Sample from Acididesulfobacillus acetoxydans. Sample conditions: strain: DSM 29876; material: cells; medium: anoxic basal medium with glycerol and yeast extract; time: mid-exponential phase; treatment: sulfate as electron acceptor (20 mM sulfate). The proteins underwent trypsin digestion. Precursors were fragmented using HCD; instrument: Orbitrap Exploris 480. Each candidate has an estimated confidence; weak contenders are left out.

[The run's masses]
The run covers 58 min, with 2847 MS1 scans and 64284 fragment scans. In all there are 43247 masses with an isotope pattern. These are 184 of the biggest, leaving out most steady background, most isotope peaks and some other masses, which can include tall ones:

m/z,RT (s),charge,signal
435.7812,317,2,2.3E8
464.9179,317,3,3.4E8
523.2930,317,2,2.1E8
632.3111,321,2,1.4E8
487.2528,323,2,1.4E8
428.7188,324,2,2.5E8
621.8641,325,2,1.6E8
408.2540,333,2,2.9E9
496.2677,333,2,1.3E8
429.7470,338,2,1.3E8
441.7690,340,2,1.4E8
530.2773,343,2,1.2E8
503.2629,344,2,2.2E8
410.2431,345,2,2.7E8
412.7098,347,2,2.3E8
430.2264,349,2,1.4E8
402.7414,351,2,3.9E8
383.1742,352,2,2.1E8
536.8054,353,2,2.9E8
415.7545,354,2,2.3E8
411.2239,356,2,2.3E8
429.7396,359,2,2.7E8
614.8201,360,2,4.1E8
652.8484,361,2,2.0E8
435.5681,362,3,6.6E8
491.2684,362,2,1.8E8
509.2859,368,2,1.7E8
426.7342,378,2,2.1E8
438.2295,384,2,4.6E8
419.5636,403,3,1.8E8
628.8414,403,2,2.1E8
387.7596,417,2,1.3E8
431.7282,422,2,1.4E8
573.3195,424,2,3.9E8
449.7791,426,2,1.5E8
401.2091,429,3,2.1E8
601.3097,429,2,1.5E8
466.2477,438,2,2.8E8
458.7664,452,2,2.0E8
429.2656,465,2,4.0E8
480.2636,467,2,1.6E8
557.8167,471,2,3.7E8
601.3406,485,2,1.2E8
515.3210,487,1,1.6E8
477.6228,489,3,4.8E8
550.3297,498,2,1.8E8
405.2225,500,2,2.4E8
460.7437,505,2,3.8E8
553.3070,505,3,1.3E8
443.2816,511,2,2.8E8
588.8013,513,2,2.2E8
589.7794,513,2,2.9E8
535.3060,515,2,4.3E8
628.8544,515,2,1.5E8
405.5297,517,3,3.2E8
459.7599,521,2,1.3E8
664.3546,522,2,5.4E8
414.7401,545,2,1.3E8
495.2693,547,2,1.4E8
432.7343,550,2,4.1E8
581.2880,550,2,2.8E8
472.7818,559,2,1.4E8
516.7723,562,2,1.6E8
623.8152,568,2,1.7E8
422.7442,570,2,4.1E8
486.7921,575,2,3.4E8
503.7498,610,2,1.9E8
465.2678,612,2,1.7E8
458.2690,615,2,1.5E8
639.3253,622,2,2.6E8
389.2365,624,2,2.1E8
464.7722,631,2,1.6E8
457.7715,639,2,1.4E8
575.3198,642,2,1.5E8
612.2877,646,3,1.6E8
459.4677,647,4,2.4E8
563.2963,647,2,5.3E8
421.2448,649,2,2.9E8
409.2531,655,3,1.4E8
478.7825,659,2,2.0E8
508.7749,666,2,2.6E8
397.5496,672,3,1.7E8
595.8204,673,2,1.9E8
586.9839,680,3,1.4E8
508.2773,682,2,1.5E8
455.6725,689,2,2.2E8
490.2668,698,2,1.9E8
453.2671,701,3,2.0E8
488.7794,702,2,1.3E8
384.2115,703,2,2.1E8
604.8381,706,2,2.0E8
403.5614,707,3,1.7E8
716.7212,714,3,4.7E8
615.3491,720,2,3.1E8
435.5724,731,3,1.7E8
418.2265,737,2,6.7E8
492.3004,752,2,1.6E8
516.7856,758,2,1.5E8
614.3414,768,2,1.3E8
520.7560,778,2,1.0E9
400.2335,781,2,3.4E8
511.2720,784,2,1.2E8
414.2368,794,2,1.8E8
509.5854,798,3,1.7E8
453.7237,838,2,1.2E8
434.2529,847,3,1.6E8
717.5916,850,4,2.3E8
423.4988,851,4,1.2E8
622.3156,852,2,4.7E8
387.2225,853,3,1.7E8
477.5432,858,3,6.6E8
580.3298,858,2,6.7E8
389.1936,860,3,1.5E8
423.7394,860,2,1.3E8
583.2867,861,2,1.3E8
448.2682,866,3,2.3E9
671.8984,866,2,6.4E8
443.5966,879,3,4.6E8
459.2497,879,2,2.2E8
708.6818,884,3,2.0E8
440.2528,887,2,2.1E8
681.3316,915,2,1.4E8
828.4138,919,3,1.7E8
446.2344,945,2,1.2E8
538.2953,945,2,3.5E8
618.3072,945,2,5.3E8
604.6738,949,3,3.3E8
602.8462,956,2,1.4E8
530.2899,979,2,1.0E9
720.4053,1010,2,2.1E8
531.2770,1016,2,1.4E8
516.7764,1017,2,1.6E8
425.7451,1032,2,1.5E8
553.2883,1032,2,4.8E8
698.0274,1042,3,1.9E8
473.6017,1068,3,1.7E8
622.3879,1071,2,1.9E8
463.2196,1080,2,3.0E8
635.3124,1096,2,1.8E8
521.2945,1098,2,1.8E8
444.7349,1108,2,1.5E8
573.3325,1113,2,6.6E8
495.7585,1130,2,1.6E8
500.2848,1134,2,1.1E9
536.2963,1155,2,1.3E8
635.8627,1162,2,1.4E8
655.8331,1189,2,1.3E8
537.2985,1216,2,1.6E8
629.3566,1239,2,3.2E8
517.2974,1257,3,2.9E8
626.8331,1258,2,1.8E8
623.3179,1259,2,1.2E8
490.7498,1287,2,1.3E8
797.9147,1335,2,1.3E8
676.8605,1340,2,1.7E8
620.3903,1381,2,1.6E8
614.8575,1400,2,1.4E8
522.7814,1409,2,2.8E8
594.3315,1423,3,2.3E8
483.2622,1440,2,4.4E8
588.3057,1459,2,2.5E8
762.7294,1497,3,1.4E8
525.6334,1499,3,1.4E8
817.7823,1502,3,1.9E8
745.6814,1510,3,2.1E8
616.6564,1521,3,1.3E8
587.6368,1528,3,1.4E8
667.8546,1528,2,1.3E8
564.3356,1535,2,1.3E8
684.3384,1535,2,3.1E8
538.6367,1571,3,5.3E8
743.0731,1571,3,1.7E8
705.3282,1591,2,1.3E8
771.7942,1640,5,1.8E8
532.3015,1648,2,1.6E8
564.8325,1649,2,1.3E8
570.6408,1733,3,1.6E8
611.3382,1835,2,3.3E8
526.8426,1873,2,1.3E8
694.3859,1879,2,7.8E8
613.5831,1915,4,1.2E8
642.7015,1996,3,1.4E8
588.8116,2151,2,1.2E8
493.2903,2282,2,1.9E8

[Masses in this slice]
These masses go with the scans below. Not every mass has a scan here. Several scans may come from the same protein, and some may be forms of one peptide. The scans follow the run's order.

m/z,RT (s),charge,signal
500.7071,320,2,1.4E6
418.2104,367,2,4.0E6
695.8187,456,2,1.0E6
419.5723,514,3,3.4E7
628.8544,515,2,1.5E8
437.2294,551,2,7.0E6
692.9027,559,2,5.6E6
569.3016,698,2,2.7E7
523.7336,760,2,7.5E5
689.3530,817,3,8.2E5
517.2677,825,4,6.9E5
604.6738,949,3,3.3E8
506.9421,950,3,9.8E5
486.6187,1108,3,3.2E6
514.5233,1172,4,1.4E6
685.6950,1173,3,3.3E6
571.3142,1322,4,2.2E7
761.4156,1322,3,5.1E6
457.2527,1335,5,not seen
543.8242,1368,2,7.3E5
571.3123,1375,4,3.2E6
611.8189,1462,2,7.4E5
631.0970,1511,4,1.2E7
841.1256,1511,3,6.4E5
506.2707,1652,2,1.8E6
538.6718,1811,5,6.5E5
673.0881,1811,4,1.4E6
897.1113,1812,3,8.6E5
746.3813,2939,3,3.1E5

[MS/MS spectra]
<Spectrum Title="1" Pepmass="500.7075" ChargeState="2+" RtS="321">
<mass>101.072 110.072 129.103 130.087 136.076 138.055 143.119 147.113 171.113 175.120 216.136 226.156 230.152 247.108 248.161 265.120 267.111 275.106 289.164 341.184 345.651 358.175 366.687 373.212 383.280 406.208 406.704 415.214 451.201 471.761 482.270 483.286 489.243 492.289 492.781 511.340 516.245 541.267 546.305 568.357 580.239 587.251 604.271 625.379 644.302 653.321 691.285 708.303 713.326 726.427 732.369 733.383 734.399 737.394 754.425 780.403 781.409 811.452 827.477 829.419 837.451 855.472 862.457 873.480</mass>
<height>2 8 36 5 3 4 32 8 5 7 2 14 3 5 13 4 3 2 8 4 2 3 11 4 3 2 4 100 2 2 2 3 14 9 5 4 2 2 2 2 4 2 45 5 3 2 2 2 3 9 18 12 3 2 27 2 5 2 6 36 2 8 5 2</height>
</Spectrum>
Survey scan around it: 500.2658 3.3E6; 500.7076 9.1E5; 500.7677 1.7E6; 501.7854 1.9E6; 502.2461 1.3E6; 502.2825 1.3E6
Assignment: EYQEEM[+15.9949]R - very likely
Source protein: ATP synthase subunit b (atpF, A0A8S0X330)
Labelled peaks:
175.120: y1
451.201: y3
580.239: y4
708.303: y5
644.302: y5-CH4SO
691.285: y5-NH3
345.651: y5-H2O^2
275.106: b2-H2O
265.120: a2
101.072: imm. Q
136.076: imm. Y

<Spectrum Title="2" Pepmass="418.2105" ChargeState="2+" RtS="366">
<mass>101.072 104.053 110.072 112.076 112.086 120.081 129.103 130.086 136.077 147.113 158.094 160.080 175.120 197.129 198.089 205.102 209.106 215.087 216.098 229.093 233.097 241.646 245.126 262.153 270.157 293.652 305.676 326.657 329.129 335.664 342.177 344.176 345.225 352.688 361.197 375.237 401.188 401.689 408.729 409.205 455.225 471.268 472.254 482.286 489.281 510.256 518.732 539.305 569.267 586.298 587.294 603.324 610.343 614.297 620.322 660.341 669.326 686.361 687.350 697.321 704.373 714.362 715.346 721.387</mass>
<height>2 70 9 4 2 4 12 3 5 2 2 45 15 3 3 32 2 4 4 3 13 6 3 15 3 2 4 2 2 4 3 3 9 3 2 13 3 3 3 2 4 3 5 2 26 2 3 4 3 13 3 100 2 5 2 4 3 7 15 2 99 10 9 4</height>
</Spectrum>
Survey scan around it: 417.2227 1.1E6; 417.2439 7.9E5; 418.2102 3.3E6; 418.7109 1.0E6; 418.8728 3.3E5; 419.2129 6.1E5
Assignment: MTNNLSR - near certain
Source protein: FlxA-like protein (DEACI_2792, A0A8S0Y4X2)
Labelled peaks:
175.120: y1
262.153: y2
375.237: y3
489.281: y4
603.324: y5
704.373: y6
352.688: y6^2
233.097: b2
158.094: y1-NH3
245.126: y2-NH3
471.268: y4-H2O
472.254: y4-NH3
586.298: y5-NH3
293.652: y5-NH3^2
686.361: y6-H2O
687.350: y6-NH3
344.176: y6-NH3^2
215.087: b2-H2O
329.129: b3-H2O
205.102: a2
409.205: precursor-H2O^2
198.089: internal TN-H2O
216.098: internal TN
229.093: internal NN
342.177: internal NNL
104.053: imm. M
112.086: imm. R-NH3

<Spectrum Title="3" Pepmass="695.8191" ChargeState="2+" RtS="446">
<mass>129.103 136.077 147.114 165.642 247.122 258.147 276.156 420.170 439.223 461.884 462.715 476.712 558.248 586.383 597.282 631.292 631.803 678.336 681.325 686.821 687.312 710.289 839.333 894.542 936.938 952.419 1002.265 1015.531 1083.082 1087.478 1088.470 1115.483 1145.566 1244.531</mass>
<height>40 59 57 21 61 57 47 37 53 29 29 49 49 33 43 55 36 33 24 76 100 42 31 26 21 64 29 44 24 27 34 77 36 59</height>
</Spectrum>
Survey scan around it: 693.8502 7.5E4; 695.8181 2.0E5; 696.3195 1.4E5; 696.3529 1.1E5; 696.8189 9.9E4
Assignment: EDRHGDELYEK - near certain
Source protein: Leucine dehydrogenase (DEACI_2530, A0A8S0WGR4)
Labelled peaks:
147.114: y1
276.156: y2
439.223: y3
631.292: y10^2
710.289: b6
839.333: b7
420.170: b7^2
952.419: b8
476.712: b8^2
1115.483: b9
558.248: b9^2
1244.531: b10
129.103: y1-H2O
258.147: y2-H2O
686.821: precursor-H2O^2
687.312: precursor-NH3^2
136.077: imm. Y

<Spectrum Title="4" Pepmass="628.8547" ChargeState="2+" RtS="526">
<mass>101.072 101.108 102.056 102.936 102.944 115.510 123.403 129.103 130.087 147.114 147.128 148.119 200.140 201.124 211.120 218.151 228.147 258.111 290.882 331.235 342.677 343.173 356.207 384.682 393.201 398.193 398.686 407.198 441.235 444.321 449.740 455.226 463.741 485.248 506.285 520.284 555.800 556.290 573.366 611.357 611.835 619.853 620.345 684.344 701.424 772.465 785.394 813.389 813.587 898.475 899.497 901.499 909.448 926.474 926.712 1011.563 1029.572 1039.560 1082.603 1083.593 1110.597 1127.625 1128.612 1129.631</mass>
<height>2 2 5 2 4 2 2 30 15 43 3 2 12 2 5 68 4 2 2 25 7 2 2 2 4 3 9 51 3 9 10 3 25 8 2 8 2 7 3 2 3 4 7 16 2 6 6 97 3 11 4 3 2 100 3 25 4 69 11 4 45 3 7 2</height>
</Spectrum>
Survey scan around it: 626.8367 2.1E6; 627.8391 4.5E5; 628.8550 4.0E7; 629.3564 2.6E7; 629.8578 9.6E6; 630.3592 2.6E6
Assignment: ARQEAQEIIAK - near certain
Source protein: ATP synthase subunit b (atpF, A0A8S0X330)
Labelled peaks:
147.114: y1
218.151: y2
331.235: y3
444.321: y4
573.366: y5
701.424: y6
772.465: y7
901.499: y8
1029.572: y9
228.147: b2
356.207: b3
485.248: b4
556.290: b5
684.344: b6
342.677: b6^2
813.389: b7
407.198: b7^2
926.474: b8
463.741: b8^2
1039.560: b9
520.284: b9^2
1110.597: b10
555.800: b10^2
129.103: y1-H2O
130.087: y1-NH3
200.140: y2-H2O
201.124: y2-NH3
506.285: y9-H2O^2
211.120: b2-NH3
398.193: b7-H2O^2
398.686: b7-NH3^2
909.448: b8-NH3
455.226: b8-NH3^2
785.394: a7
898.475: a8
1011.563: a9
1082.603: a10
619.853: precursor-H2O^2
620.345: precursor-NH3^2
258.111: internal QE
101.072: imm. Q
101.108: imm. K
102.056: imm. E
148.119: y1 iso1

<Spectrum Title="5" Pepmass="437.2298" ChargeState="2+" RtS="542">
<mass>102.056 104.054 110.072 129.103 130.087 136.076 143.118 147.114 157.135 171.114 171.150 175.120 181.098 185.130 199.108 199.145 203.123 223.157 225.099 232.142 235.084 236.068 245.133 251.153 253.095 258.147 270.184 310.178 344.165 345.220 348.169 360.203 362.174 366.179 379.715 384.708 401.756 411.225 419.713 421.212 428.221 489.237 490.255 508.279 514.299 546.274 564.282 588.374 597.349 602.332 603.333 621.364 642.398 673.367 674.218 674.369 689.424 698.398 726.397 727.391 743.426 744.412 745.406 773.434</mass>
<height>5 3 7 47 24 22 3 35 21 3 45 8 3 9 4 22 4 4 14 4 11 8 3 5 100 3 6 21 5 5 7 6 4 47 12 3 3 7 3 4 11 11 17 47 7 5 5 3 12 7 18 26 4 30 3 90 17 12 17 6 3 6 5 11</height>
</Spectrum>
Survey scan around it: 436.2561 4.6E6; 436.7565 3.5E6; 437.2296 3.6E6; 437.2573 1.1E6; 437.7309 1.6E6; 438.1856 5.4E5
Assignment: DHIPTYK - near certain
Source protein: Leucine dehydrogenase (DEACI_2530, A0A8S0WGR4)
Labelled peaks:
147.114: y1
310.178: y2
411.225: y3
508.279: y4
621.364: y5
379.715: y6^2
253.095: b2
366.179: b3
564.282: b5
129.103: y1-H2O
130.087: y1-NH3
235.084: b2-H2O
348.169: b3-H2O
546.274: b5-H2O
225.099: a2
428.221: precursor-H2O^2
171.114: internal PT-CO
181.098: internal PT-H2O
199.108: internal PT
223.157: internal HI-CO
251.153: internal HI
344.165: internal PTY-H2O
362.174: internal PTY
110.072: imm. H
136.076: imm. Y

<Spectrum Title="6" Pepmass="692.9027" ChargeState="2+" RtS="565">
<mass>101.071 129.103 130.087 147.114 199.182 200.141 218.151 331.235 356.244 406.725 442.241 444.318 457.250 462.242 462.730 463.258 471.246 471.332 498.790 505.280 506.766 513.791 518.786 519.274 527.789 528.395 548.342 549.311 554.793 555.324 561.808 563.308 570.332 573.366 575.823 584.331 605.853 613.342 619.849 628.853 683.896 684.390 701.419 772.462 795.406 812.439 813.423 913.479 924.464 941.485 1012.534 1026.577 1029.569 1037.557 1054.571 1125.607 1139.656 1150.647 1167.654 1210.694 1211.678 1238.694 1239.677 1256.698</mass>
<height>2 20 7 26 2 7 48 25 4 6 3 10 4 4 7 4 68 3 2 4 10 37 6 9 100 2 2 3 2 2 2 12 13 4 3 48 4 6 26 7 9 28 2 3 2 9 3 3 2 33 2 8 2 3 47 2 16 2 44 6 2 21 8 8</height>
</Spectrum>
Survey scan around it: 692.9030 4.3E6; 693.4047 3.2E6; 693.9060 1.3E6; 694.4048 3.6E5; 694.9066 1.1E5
Compared with scan 4, the neutral mass is about 128.10 Da heavier. The peaks in common include scan 4's y1, y2, y3, y4, y5, y6, y7 and y9. Shifted by that mass, divided by the ion's charge: scan 4's b2 to 356.244 (b3 here), b4 to 613.342 (b5 here), b5 to 684.390 (b6 here), b6 to 812.439 (b7 here), b6^2 to 406.725 (b7^2 here).
Assignment: KARQEAQEIIAK - near certain
Source protein: ATP synthase subunit b (atpF, A0A8S0X330)
Labelled peaks:
147.114: y1
218.151: y2
331.235: y3
444.318: y4
573.366: y5
701.419: y6
772.462: y7
1029.569: y9
1256.698: y11
628.853: y11^2
200.141: b2
356.244: b3
613.342: b5
684.390: b6
812.439: b7
406.725: b7^2
941.485: b8
471.246: b8^2
1054.571: b9
527.789: b9^2
1167.654: b10
584.331: b10^2
1238.694: b11
619.849: b11^2
129.103: y1-H2O
130.087: y1-NH3
1012.534: y9-NH3
506.766: y9-NH3^2
1239.677: y11-NH3
795.406: b7-NH3
924.464: b8-NH3
462.242: b8-H2O^2
462.730: b8-NH3^2
1037.557: b9-NH3
518.786: b9-H2O^2
519.274: b9-NH3^2
575.823: b10-NH3^2
1026.577: a9
1139.656: a10
1210.694: a11
683.896: precursor-H2O^2
101.071: imm. Q

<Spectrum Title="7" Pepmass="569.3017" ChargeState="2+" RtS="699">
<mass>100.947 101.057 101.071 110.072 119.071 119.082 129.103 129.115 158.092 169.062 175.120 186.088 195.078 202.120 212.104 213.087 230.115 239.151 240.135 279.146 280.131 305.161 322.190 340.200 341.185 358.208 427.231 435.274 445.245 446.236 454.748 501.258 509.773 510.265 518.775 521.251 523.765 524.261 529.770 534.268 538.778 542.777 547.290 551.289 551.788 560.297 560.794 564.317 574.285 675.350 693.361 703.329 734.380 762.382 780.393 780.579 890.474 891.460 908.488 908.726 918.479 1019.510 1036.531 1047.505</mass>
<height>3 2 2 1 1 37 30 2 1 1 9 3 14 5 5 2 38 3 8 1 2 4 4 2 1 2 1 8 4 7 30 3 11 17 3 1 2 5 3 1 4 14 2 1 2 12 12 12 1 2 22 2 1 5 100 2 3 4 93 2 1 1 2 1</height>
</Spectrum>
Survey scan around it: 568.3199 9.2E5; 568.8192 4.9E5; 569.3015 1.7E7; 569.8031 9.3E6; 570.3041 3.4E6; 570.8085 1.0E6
Assignment: TQKSEELFR - near certain
Source protein: Leucine dehydrogenase (DEACI_2530, A0A8S0WGR4)
Labelled peaks:
175.120: y1
322.190: y2
435.274: y3
564.317: y4
693.361: y5
780.393: y6
908.488: y7
454.748: y7^2
518.775: y8^2
230.115: b2
358.208: b3
445.245: b4
574.285: b5
703.329: b6
158.092: y1-NH3
305.161: y2-NH3
547.290: y4-NH3
675.350: y5-H2O
762.382: y6-H2O
890.474: y7-H2O
891.460: y7-NH3
446.236: y7-NH3^2
509.773: y8-H2O^2
510.265: y8-NH3^2
212.104: b2-H2O
213.087: b2-NH3
340.200: b3-H2O
341.185: b3-NH3
427.231: b4-H2O
202.120: a2
560.297: precursor-H2O^2
560.794: precursor-NH3^2
101.071: imm. Q
129.115: imm. R

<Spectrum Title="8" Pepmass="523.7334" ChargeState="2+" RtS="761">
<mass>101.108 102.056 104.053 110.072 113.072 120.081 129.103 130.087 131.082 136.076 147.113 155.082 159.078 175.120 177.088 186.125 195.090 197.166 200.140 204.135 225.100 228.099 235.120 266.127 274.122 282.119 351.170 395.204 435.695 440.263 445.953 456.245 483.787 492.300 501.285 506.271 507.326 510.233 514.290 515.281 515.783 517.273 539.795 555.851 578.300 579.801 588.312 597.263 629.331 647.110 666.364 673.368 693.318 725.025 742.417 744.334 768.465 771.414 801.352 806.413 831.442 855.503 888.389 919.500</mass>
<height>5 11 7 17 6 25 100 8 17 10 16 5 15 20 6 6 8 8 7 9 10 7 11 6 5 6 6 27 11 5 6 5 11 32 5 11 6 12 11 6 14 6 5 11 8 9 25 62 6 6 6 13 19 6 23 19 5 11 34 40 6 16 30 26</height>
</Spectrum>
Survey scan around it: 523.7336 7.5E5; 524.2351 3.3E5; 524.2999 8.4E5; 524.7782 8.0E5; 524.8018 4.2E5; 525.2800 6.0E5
Assignment: ASSGFSDYGR - near certain
Source protein: Protein containing von Willebrand factor type A (VWA) domain (DEACI_2568, A0A8S0XXP9)
Labelled peaks:
175.120: y1
395.204: y3
510.233: y4
597.263: y5
744.334: y6
801.352: y7
888.389: y8
159.078: b2
435.695: y8-H2O^2
228.099: b3-H2O
131.082: a2
120.081: imm. F
136.076: imm. Y
Further peaks fit a co-eluting peptide: KLIDNLM[+15.9949]GK, 2+, precursor 524.30. Ions: y1 147.113, y2 204.135, y3 351.170, y5 578.300, y7 806.413, y8 919.500

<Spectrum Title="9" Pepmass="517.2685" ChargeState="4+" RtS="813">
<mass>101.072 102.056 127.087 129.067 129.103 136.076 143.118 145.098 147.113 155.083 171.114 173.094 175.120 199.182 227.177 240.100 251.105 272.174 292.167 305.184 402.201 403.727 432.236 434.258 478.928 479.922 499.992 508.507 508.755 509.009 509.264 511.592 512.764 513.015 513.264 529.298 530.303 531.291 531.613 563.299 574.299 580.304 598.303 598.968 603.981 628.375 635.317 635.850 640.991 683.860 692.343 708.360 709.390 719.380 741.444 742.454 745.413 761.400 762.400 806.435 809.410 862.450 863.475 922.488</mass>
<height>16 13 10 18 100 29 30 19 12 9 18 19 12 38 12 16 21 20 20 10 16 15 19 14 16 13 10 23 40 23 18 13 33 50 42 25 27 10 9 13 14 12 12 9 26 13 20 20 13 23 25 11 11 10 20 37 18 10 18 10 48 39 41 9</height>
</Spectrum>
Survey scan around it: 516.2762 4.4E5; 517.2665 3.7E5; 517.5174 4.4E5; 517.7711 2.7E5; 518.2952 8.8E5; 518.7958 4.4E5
Assignment: QQAEQIKKEYQEEMRK - very likely
Source protein: ATP synthase subunit b (atpF, A0A8S0X330)
Labelled peaks:
147.113: y1
434.258: y3
563.299: y4
692.343: y5
580.304: y13^3
603.981: y14^3
129.103: y1-H2O
240.100: b2-NH3
809.410: b7-NH3
101.072: a1
512.764: precursor-H2O^4
513.015: precursor-NH3^4
102.056: imm. E
136.076: imm. Y
513.264: precursor-NH3^4 iso1

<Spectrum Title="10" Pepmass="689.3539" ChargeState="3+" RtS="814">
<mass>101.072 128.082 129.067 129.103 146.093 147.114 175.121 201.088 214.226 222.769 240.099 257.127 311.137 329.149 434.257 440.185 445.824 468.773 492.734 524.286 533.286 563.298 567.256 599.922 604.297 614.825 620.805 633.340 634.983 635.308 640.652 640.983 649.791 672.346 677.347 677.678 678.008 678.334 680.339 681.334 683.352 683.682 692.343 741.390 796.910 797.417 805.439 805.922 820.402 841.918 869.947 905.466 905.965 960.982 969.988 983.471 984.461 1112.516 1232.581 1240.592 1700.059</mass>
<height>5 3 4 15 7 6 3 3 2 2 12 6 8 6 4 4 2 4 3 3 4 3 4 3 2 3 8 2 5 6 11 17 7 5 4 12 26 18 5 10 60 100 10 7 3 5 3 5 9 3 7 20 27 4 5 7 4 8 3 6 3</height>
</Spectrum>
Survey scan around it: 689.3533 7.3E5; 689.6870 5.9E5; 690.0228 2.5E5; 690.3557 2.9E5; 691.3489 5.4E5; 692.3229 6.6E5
The same neutral mass as scan 9, at another charge and at about the same time. Recurring here: that scan's y1, y3, y4 and y5.
Assignment: QQAEQIKKEYQEEMRK - near certain
Source protein: ATP synthase subunit b (atpF, A0A8S0X330)
Labelled peaks:
147.114: y1
434.257: y3
563.298: y4
692.343: y5
820.402: y6
983.471: y7
1112.516: y8
1240.592: y9
620.805: y9^2
741.390: y11^2
869.947: y13^2
905.466: y14^2
257.127: b2
129.103: y1-H2O
796.910: y12-NH3^2
960.982: y15-NH3^2
240.099: b2-NH3
311.137: b3-NH3
440.185: b4-NH3
567.256: b5-H2O
680.339: b6-H2O
681.334: b6-NH3
468.773: b8-H2O^2
533.286: b9-H2O^2
614.825: b10-H2O^2
101.072: a1
683.352: precursor-H2O^3
683.682: precursor-NH3^3
201.088: internal AE
329.149: internal QAE
797.417: y12-NH3^2 iso1
905.965: y14^2 iso1

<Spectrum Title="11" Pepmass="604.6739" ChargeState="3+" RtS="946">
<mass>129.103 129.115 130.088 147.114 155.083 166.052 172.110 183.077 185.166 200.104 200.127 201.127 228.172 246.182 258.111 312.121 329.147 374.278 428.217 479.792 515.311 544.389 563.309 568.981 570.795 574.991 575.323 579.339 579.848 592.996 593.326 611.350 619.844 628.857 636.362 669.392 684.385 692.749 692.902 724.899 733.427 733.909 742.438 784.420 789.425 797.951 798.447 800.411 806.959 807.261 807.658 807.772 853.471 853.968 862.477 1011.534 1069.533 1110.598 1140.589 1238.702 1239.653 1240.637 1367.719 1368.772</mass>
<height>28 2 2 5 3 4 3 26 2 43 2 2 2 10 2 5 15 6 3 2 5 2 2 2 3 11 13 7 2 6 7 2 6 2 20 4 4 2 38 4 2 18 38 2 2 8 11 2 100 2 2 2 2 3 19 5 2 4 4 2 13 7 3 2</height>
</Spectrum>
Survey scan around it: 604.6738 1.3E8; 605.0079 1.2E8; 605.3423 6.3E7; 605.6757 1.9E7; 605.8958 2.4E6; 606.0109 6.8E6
Assignment: AQEVLNQAREEAVKVK - near certain
Source protein: ATP synthase subunit b (atpF, A0A8S0X330)
Labelled peaks:
147.114: y1
246.182: y2
374.278: y3
544.389: y5
479.792: y8^2
515.311: y9^2
579.339: y10^2
636.362: y11^2
692.902: y12^2
742.438: y13^2
806.959: y14^2
200.104: b2
329.147: b3
428.217: b4
129.103: y1-H2O
130.088: y1-NH3
228.172: y2-H2O
684.385: y12-NH3^2
733.427: y13-H2O^2
797.951: y14-H2O^2
798.447: y14-NH3^2
862.477: y15-NH3^2
183.077: b2-NH3
312.121: b3-NH3
172.110: a2
258.111: internal QE
129.115: imm. R

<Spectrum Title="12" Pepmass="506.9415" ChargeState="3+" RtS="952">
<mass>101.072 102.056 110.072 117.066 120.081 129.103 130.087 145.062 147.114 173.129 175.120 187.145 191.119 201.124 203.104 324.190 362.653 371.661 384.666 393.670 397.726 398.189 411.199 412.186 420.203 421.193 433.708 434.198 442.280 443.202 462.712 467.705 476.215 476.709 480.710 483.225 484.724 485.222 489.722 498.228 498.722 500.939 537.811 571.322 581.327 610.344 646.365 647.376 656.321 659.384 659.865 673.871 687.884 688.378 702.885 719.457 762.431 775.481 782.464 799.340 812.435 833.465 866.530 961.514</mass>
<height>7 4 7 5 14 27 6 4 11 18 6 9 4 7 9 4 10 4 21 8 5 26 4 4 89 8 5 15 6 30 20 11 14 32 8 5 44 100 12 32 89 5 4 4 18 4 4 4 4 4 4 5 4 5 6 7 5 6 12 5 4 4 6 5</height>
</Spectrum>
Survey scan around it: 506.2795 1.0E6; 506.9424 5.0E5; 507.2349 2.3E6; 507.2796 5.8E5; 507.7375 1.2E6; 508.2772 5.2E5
Assignment: GSGGVSLQAGRPSFAK - very likely
Source protein: Protein containing von Willebrand factor type A (VWA) domain (DEACI_2568, A0A8S0XXP9)
Labelled peaks:
147.114: y1
762.431: y7
833.465: y8
537.811: y10^2
581.327: y11^2
687.884: y14^2
145.062: b2
129.103: y1-H2O
130.087: y1-NH3
201.124: y2-NH3
688.378: y6-NH3
117.066: a2
500.939: precursor-H2O^3
101.072: imm. Q
120.081: imm. F

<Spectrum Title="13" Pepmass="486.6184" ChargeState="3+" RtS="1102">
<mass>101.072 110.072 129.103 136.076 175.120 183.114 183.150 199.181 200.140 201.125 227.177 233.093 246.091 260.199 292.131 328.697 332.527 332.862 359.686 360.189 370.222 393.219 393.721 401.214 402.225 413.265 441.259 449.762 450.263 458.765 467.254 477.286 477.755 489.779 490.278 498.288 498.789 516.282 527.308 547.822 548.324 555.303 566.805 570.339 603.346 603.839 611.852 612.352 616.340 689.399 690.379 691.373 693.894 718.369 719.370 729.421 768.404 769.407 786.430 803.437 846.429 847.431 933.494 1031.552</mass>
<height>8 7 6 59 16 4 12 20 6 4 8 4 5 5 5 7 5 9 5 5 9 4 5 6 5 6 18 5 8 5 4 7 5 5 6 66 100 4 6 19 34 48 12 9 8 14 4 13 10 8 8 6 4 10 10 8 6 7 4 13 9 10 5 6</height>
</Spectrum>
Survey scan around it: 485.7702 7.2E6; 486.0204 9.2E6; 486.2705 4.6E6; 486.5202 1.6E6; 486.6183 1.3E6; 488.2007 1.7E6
Assignment: LIVTDINSEAVKR - near certain
Source protein: Leucine dehydrogenase (DEACI_2530, A0A8S0WGR4)
Labelled peaks:
175.120: y1
689.399: y6
803.437: y7
402.225: y7^2
458.765: y8^2
1031.552: y9
516.282: y9^2
566.805: y10^2
616.340: y11^2
227.177: b2
393.219: y7-H2O^2
449.762: y8-H2O^2
199.181: a2
729.421: precursor^2
Further peaks fit a co-eluting peptide: RVGGANYQVPIEVRPER, 4+, precursor 485.77. Ions: b4 370.222, y3 401.214, b5 441.259, b6 555.303, b7 718.369, b8 846.429

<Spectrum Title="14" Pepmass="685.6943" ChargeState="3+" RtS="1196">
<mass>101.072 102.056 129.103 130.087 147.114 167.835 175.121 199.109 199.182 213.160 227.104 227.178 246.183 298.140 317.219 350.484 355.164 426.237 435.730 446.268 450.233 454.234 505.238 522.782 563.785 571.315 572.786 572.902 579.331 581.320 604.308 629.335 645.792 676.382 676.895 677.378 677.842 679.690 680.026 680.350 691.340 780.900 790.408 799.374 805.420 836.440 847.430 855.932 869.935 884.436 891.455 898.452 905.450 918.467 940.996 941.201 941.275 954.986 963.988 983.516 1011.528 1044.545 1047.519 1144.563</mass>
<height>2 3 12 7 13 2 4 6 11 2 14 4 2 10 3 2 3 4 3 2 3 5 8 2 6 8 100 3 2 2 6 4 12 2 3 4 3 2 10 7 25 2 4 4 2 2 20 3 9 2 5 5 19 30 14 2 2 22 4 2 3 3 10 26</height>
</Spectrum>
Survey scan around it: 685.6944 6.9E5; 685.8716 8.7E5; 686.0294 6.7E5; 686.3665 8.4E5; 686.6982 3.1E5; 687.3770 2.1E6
Assignment: AGGERAQEVLNQAREEAVK - very likely
Source protein: ATP synthase subunit b (atpF, A0A8S0X330)
Labelled peaks:
147.114: y1
246.183: y2
317.219: y3
446.268: y4
1044.545: y9
522.782: y9^2
579.331: y10^2
799.374: b8
898.452: b9
1011.528: b10
805.420: b15^2
869.935: b16^2
905.450: b17^2
954.986: b18^2
129.103: y1-H2O
130.087: y1-NH3
983.516: y18-H2O^2
101.072: a2
679.690: precursor-H2O^3
680.026: precursor-NH3^3
102.056: imm. E
Further peaks fit a co-eluting peptide: LLPEAGVSVGESGR, 2+, precursor 685.87. Ions: y1 175.121, b2 227.178, y5 505.238, y6 604.308, y7 691.340, y8 790.408, y9 847.430, y10 918.467, y11 1047.519, y12 1144.563

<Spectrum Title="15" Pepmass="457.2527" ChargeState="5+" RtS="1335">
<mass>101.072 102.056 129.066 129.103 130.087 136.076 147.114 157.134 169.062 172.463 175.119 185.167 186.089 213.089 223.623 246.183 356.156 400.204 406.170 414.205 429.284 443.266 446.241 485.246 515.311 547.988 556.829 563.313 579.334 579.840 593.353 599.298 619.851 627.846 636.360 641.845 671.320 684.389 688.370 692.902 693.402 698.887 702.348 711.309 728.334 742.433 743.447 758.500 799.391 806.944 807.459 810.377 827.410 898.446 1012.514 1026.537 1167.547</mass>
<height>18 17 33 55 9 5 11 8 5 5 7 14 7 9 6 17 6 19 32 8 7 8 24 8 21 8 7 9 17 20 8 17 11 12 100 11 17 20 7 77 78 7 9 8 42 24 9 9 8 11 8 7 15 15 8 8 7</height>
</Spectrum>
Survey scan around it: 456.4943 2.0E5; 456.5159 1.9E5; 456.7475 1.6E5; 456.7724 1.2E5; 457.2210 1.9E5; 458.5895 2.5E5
Relative to scan 14, this peptide measures about 227.17 Da heavier. Shared peaks include scan 14's b9, y1 and y2. Moved by the same mass, divided by the ion's charge: that scan's y9^2 to 636.360 (y11^2 here), y10^2 to 692.902 (y12^2 here).
Assignment: AGGERAQEVLNQAREEAVKVK - near certain
Source protein: ATP synthase subunit b (atpF, A0A8S0X330)
Labelled peaks:
147.114: y1
246.183: y2
515.311: y9^2
579.334: y10^2
636.360: y11^2
692.902: y12^2
742.433: y13^2
806.944: y14^2
129.066: b2
186.089: b3
898.446: b9
129.103: y1-H2O
130.087: y1-NH3
627.846: y11-NH3^2
684.389: y12-NH3^2
101.072: a2
485.246: internal ERAQ
102.056: imm. E
579.840: y10^2 iso1
693.402: y12^2 iso1

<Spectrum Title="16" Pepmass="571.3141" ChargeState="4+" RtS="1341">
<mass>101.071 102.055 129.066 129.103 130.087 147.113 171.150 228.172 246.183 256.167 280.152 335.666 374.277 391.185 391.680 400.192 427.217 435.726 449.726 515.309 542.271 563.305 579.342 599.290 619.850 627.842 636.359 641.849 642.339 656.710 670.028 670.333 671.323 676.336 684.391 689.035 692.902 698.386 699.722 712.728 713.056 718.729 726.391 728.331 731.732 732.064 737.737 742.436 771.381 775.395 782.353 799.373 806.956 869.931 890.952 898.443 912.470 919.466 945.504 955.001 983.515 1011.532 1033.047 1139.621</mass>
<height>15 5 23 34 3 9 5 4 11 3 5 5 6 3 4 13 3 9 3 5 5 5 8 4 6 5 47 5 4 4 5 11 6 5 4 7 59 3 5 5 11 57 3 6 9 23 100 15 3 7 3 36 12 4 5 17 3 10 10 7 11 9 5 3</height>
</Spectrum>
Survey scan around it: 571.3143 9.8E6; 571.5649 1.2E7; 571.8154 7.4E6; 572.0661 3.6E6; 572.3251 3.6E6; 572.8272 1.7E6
Same neutral mass as scan 15, in a different charge state and at about the same time. The peaks in common include that scan's y1, y2, y9^2, y10^2, y11^2, y12^2, y13^2 and y14^2.
Assignment: AGGERAQEVLNQAREEAVKVK - near certain
Source protein: ATP synthase subunit b (atpF, A0A8S0X330)
Labelled peaks:
147.113: y1
246.183: y2
374.277: y3
515.309: y9^2
579.342: y10^2
636.359: y11^2
692.902: y12^2
742.436: y13^2
806.956: y14^2
656.710: y17^3
699.722: y18^3
718.729: y19^3
737.737: y20^3
129.066: b2
542.271: b6
670.333: b7
335.666: b7^2
799.373: b8
400.192: b8^2
898.443: b9
449.726: b9^2
1011.532: b10
869.931: b16^2
129.103: y1-H2O
130.087: y1-NH3
228.172: y2-H2O
627.842: y11-NH3^2
684.391: y12-NH3^2
782.353: b8-NH3
391.185: b8-H2O^2
391.680: b8-NH3^2
101.071: a2
642.339: a7
771.381: a8
102.055: imm. E

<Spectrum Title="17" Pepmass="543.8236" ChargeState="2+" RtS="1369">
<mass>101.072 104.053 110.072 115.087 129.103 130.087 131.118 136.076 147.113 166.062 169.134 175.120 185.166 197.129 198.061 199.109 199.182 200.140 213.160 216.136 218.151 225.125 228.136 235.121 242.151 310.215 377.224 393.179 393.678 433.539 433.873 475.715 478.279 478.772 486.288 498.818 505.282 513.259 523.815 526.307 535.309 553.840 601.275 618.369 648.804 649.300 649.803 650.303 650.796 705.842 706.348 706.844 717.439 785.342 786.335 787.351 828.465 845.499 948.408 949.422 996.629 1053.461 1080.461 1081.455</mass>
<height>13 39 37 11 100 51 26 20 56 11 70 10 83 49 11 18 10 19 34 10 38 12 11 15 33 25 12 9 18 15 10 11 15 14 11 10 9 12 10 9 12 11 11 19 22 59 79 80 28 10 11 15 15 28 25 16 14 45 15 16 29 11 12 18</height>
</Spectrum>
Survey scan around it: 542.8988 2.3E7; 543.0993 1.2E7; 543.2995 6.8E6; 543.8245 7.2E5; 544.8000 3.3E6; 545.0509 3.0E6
Assignment: LQQVLQMVK - near certain
Source protein: FlxA-like protein (DEACI_2792, A0A8S0Y4X2)
Labelled peaks:
147.113: y1
377.224: y3
505.282: y4
618.369: y5
717.439: y6
845.499: y7
242.151: b2
129.103: y1-H2O
130.087: y1-NH3
828.465: y7-NH3
478.772: y8-NH3^2
225.125: b2-NH3
535.309: precursor-NH3^2
101.072: imm. Q
104.053: imm. M

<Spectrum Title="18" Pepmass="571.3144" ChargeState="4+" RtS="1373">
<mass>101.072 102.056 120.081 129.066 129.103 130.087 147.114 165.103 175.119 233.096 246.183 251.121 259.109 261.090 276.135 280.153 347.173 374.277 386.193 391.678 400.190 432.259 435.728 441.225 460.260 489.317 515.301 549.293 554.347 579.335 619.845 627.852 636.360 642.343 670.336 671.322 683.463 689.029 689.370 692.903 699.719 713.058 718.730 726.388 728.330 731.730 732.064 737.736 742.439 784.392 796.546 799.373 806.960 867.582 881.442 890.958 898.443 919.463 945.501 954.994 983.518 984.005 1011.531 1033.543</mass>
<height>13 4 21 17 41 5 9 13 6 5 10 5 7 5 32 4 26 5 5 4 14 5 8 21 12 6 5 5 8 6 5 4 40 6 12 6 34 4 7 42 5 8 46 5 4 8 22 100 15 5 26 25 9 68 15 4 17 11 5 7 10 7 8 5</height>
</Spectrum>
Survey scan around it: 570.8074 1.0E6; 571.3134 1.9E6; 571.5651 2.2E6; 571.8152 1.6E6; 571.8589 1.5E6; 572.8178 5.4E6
Same precursor as scan 16. Shared peaks include scan 16's y10^2, y11^2, y12^2, y13^2, y14^2, y18^3, y19^3 and y20^3.
Assignment: AGGERAQEVLNQAREEAVKVK - near certain
Source protein: ATP synthase subunit b (atpF, A0A8S0X330)
Labelled peaks:
147.114: y1
246.183: y2
374.277: y3
579.335: y10^2
636.360: y11^2
692.903: y12^2
742.439: y13^2
806.960: y14^2
699.719: y18^3
718.730: y19^3
737.736: y20^3
129.066: b2
670.336: b7
799.373: b8
400.190: b8^2
898.443: b9
1011.531: b10
954.994: b18^2
129.103: y1-H2O
130.087: y1-NH3
627.852: y11-NH3^2
391.678: b8-NH3^2
101.072: a2
102.056: imm. E

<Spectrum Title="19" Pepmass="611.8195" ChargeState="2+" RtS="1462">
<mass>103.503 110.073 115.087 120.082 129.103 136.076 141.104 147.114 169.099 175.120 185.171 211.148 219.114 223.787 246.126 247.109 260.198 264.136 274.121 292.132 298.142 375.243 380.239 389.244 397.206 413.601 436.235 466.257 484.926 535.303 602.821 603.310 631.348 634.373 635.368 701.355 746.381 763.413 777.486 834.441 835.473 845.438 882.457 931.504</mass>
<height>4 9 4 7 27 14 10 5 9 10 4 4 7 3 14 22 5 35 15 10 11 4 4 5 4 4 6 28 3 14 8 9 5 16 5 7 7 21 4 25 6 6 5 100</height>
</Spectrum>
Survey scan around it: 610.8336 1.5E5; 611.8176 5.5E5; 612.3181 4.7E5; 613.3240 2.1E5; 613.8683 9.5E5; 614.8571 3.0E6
Assignment: QYPAEVVNFR - near certain
Source protein: ATP-grasp 4 super protein (DEACI_2861, A0A8S0X6B1)
Labelled peaks:
175.120: y1
436.235: y3
535.303: y4
634.373: y5
763.413: y6
834.441: y7
931.504: y8
466.257: y8^2
292.132: b2
746.381: y6-NH3
274.121: b2-H2O
264.136: a2
602.821: precursor-H2O^2
603.310: precursor-NH3^2
141.104: internal PA-CO
169.099: internal PA
298.142: internal PAE
120.082: imm. F
136.076: imm. Y

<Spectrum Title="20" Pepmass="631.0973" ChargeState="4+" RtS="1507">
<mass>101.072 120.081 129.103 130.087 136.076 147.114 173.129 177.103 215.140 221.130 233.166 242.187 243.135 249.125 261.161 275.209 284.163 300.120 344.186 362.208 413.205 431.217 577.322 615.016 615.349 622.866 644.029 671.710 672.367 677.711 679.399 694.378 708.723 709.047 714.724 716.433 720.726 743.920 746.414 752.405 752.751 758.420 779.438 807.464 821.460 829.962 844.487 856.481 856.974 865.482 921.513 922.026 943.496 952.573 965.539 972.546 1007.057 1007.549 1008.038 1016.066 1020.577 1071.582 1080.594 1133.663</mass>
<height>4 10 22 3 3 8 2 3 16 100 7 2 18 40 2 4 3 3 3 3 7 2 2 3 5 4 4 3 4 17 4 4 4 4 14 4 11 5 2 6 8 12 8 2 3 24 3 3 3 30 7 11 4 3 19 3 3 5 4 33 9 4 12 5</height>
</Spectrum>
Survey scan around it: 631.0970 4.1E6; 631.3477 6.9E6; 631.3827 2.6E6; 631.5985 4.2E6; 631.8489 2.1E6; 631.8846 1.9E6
Assignment: TFIETSLATAEKEKQQAEQIKK - near certain
Source protein: ATP synthase subunit b (atpF, A0A8S0X330)
Labelled peaks:
147.114: y1
275.209: y2
716.433: y6
844.487: y7
972.546: y8
615.349: y10^2
679.399: y11^2
743.920: y12^2
779.438: y13^2
829.962: y14^2
865.482: y15^2
577.322: y15^3
922.026: y16^2
615.016: y16^3
965.539: y17^2
644.029: y17^3
1016.066: y18^2
677.711: y18^3
1080.594: y19^2
720.726: y19^3
758.420: y20^3
249.125: b2
362.208: b3
129.103: y1-H2O
130.087: y1-NH3
856.481: y15-H2O^2
856.974: y15-NH3^2
1007.057: y18-H2O^2
1007.549: y18-NH3^2
1071.582: y19-H2O^2
221.130: a2
215.140: internal IE-CO
233.166: internal FI-CO
243.135: internal IE
261.161: internal FI
344.186: internal IET
431.217: internal IETS
101.072: imm. Q
120.081: imm. F
Further peaks fit a co-eluting peptide: KLVNIAIEAYK, 2+, precursor 631.38. Ions: b2 242.187, y6 694.378, y7 807.464, y8 921.513, y9 1020.577, y10 1133.663

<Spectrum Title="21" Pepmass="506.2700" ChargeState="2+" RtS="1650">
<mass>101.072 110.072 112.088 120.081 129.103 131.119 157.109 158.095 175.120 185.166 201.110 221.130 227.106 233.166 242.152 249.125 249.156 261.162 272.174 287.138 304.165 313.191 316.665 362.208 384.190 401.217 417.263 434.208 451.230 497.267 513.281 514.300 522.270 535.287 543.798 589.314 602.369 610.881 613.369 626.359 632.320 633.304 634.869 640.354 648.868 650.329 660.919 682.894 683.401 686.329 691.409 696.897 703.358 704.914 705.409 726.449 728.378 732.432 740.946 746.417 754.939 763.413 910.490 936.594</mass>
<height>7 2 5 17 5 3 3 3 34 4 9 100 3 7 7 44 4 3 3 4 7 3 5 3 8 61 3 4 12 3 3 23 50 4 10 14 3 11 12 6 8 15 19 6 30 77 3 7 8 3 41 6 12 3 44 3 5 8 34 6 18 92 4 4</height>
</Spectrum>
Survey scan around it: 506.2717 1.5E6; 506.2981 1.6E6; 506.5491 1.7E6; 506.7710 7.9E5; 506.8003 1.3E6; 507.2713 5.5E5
Assignment: TFIQAFER - near certain
Source protein: ATP-grasp 4 super protein (DEACI_2861, A0A8S0X6B1)
Labelled peaks:
175.120: y1
304.165: y2
451.230: y3
522.270: y4
650.329: y5
763.413: y6
910.490: y7
249.125: b2
362.208: b3
157.109: y1-H2O
158.095: y1-NH3
287.138: y2-NH3
434.208: y3-NH3
632.320: y5-H2O
633.304: y5-NH3
316.665: y5-H2O^2
221.130: a2
497.267: precursor-H2O^2
233.166: internal FI-CO
242.152: internal IQ
261.162: internal FI
313.191: internal IQA
101.072: imm. Q
112.088: imm. R-NH3
120.081: imm. F
Further peaks fit a co-eluting peptide: RFLGDNVQRPLLVLPER, 4+, precursor 506.30. Ions: y3 401.217, b3 417.263, y4 514.300, b5 589.314, y5 613.369, b6 703.358, y8 936.594

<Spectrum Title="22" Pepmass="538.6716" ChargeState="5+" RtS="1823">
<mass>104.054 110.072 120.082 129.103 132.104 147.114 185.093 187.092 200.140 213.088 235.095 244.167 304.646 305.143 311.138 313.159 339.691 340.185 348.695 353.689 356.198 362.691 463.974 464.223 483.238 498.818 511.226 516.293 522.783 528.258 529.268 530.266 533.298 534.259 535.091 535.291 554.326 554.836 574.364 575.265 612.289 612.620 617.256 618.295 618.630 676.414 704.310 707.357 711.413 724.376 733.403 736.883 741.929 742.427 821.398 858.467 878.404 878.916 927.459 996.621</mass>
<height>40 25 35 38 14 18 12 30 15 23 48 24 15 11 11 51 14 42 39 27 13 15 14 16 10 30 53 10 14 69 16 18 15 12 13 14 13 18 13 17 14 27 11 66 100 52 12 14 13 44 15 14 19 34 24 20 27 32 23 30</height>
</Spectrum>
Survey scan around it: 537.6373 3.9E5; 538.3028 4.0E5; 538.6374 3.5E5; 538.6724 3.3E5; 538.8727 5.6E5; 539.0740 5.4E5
Assignment: QERNPVIPDASGHDEWFHKLNSL - very likely
Source protein: Uncharacterized protein (DEACI_1915, A0A8S0WY30)
Labelled peaks:
132.104: y1
574.364: y5
711.413: y6
858.467: y7
522.783: y8^2
878.404: y15^2
618.295: y16^3
528.258: b4
313.159: b5^2
724.376: b6
362.691: b6^2
511.226: b4-NH3
304.646: b5-NH3^2
707.357: b6-NH3
353.689: b6-H2O^2
110.072: imm. H
120.082: imm. F
618.630: y16^3 iso1

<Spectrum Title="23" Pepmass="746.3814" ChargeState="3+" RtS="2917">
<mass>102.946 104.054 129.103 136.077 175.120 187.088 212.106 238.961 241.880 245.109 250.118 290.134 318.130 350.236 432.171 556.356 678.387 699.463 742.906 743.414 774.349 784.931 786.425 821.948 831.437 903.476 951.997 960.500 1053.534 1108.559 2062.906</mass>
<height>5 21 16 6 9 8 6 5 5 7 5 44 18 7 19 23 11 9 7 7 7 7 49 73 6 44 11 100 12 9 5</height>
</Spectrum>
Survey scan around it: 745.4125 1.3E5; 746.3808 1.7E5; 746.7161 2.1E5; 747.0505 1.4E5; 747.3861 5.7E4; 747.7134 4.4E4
Assignment: MWNYASEEDAILDALRLAR - near certain
Source protein: Leucine dehydrogenase (DEACI_2530, A0A8S0WGR4)
Labelled peaks:
175.120: y1
699.463: y6
350.236: y6^2
556.356: y10^2
678.387: y12^2
742.906: y13^2
786.425: y14^2
821.948: y15^2
903.476: y16^2
960.500: y17^2
1053.534: y18^2
318.130: b2
432.171: b3
951.997: y17-NH3^2
290.134: a2
104.054: imm. M
136.077: imm. Y
743.414: y13^2 iso1

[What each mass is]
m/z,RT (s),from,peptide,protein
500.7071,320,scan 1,EYQEEM[+15.9949]R,atpF
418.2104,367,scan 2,MTNNLSR,FlxA-like protein (A0A8S0Y4X2)
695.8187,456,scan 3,EDRHGDELYEK,Leucine dehydrogenase (A0A8S0WGR4)
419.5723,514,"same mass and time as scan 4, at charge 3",ARQEAQEIIAK,atpF
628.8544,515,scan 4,ARQEAQEIIAK,atpF
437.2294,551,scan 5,DHIPTYK,Leucine dehydrogenase (A0A8S0WGR4)
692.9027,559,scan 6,KARQEAQEIIAK,atpF
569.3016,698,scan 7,TQKSEELFR,Leucine dehydrogenase (A0A8S0WGR4)
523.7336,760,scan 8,ASSGFSDYGR,Protein containing von Willebrand factor type A (VWA) domain (A0A8S0XXP9)
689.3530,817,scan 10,QQAEQIKKEYQEEMRK,atpF
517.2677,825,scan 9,QQAEQIKKEYQEEMRK,atpF
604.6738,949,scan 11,AQEVLNQAREEAVKVK,atpF
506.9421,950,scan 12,GSGGVSLQAGRPSFAK,Protein containing von Willebrand factor type A (VWA) domain (A0A8S0XXP9)
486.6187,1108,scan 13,LIVTDINSEAVKR,Leucine dehydrogenase (A0A8S0WGR4)
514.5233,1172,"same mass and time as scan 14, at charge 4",AGGERAQEVLNQAREEAVK,atpF
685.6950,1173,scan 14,AGGERAQEVLNQAREEAVK,atpF
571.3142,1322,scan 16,AGGERAQEVLNQAREEAVKVK,atpF
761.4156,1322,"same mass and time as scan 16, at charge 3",AGGERAQEVLNQAREEAVKVK,atpF
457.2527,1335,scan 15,AGGERAQEVLNQAREEAVKVK,atpF
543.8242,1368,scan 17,LQQVLQMVK,FlxA-like protein (A0A8S0Y4X2)
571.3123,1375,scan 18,AGGERAQEVLNQAREEAVKVK,atpF
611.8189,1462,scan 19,QYPAEVVNFR,ATP-grasp 4 super protein (A0A8S0X6B1)
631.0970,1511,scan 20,TFIETSLATAEKEKQQAEQIKK,atpF
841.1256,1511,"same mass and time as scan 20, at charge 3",TFIETSLATAEKEKQQAEQIKK,atpF
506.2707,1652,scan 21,TFIQAFER,ATP-grasp 4 super protein (A0A8S0X6B1)
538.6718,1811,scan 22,QERNPVIPDASGHDEWFHKLNSL,Uncharacterized protein (A0A8S0WY30)
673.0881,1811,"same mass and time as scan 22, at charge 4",QERNPVIPDASGHDEWFHKLNSL,Uncharacterized protein (A0A8S0WY30)
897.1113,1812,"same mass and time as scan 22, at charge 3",QERNPVIPDASGHDEWFHKLNSL,Uncharacterized protein (A0A8S0WY30)
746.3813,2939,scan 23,MWNYASEEDAILDALRLAR,Leucine dehydrogenase (A0A8S0WGR4)

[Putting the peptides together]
- Scans 1, 4, 6, 9, 10, 11, 14, 15, 16, 18 and 20: 8 peptides of ATP synthase subunit b (atpF, A0A8S0X330). These scans cover residues 40-80 and 84-104 of its 162 residues.
- Scans 2 and 17: 2 peptides of FlxA-like protein (DEACI_2792, A0A8S0Y4X2). These scans cover residues 64-72 and 102-108 of its 114 residues.
- Scans 3, 5, 7, 13 and 23: 5 peptides of Leucine dehydrogenase (DEACI_2530, A0A8S0WGR4). These scans cover residues 45-63, 89-97, 199-211, 266-276 and 327-333 of its 355 residues.
- Scans 8 and 12: 2 peptides of Protein containing von Willebrand factor type A (VWA) domain (DEACI_2568, A0A8S0XXP9). These scans cover residues 96-111 and 339-348 of its 441 residues.
- Scans 19 and 21: 2 peptides of ATP-grasp 4 super protein (DEACI_2861, A0A8S0X6B1). These scans cover residues 45-52 and 163-172 of its 395 residues.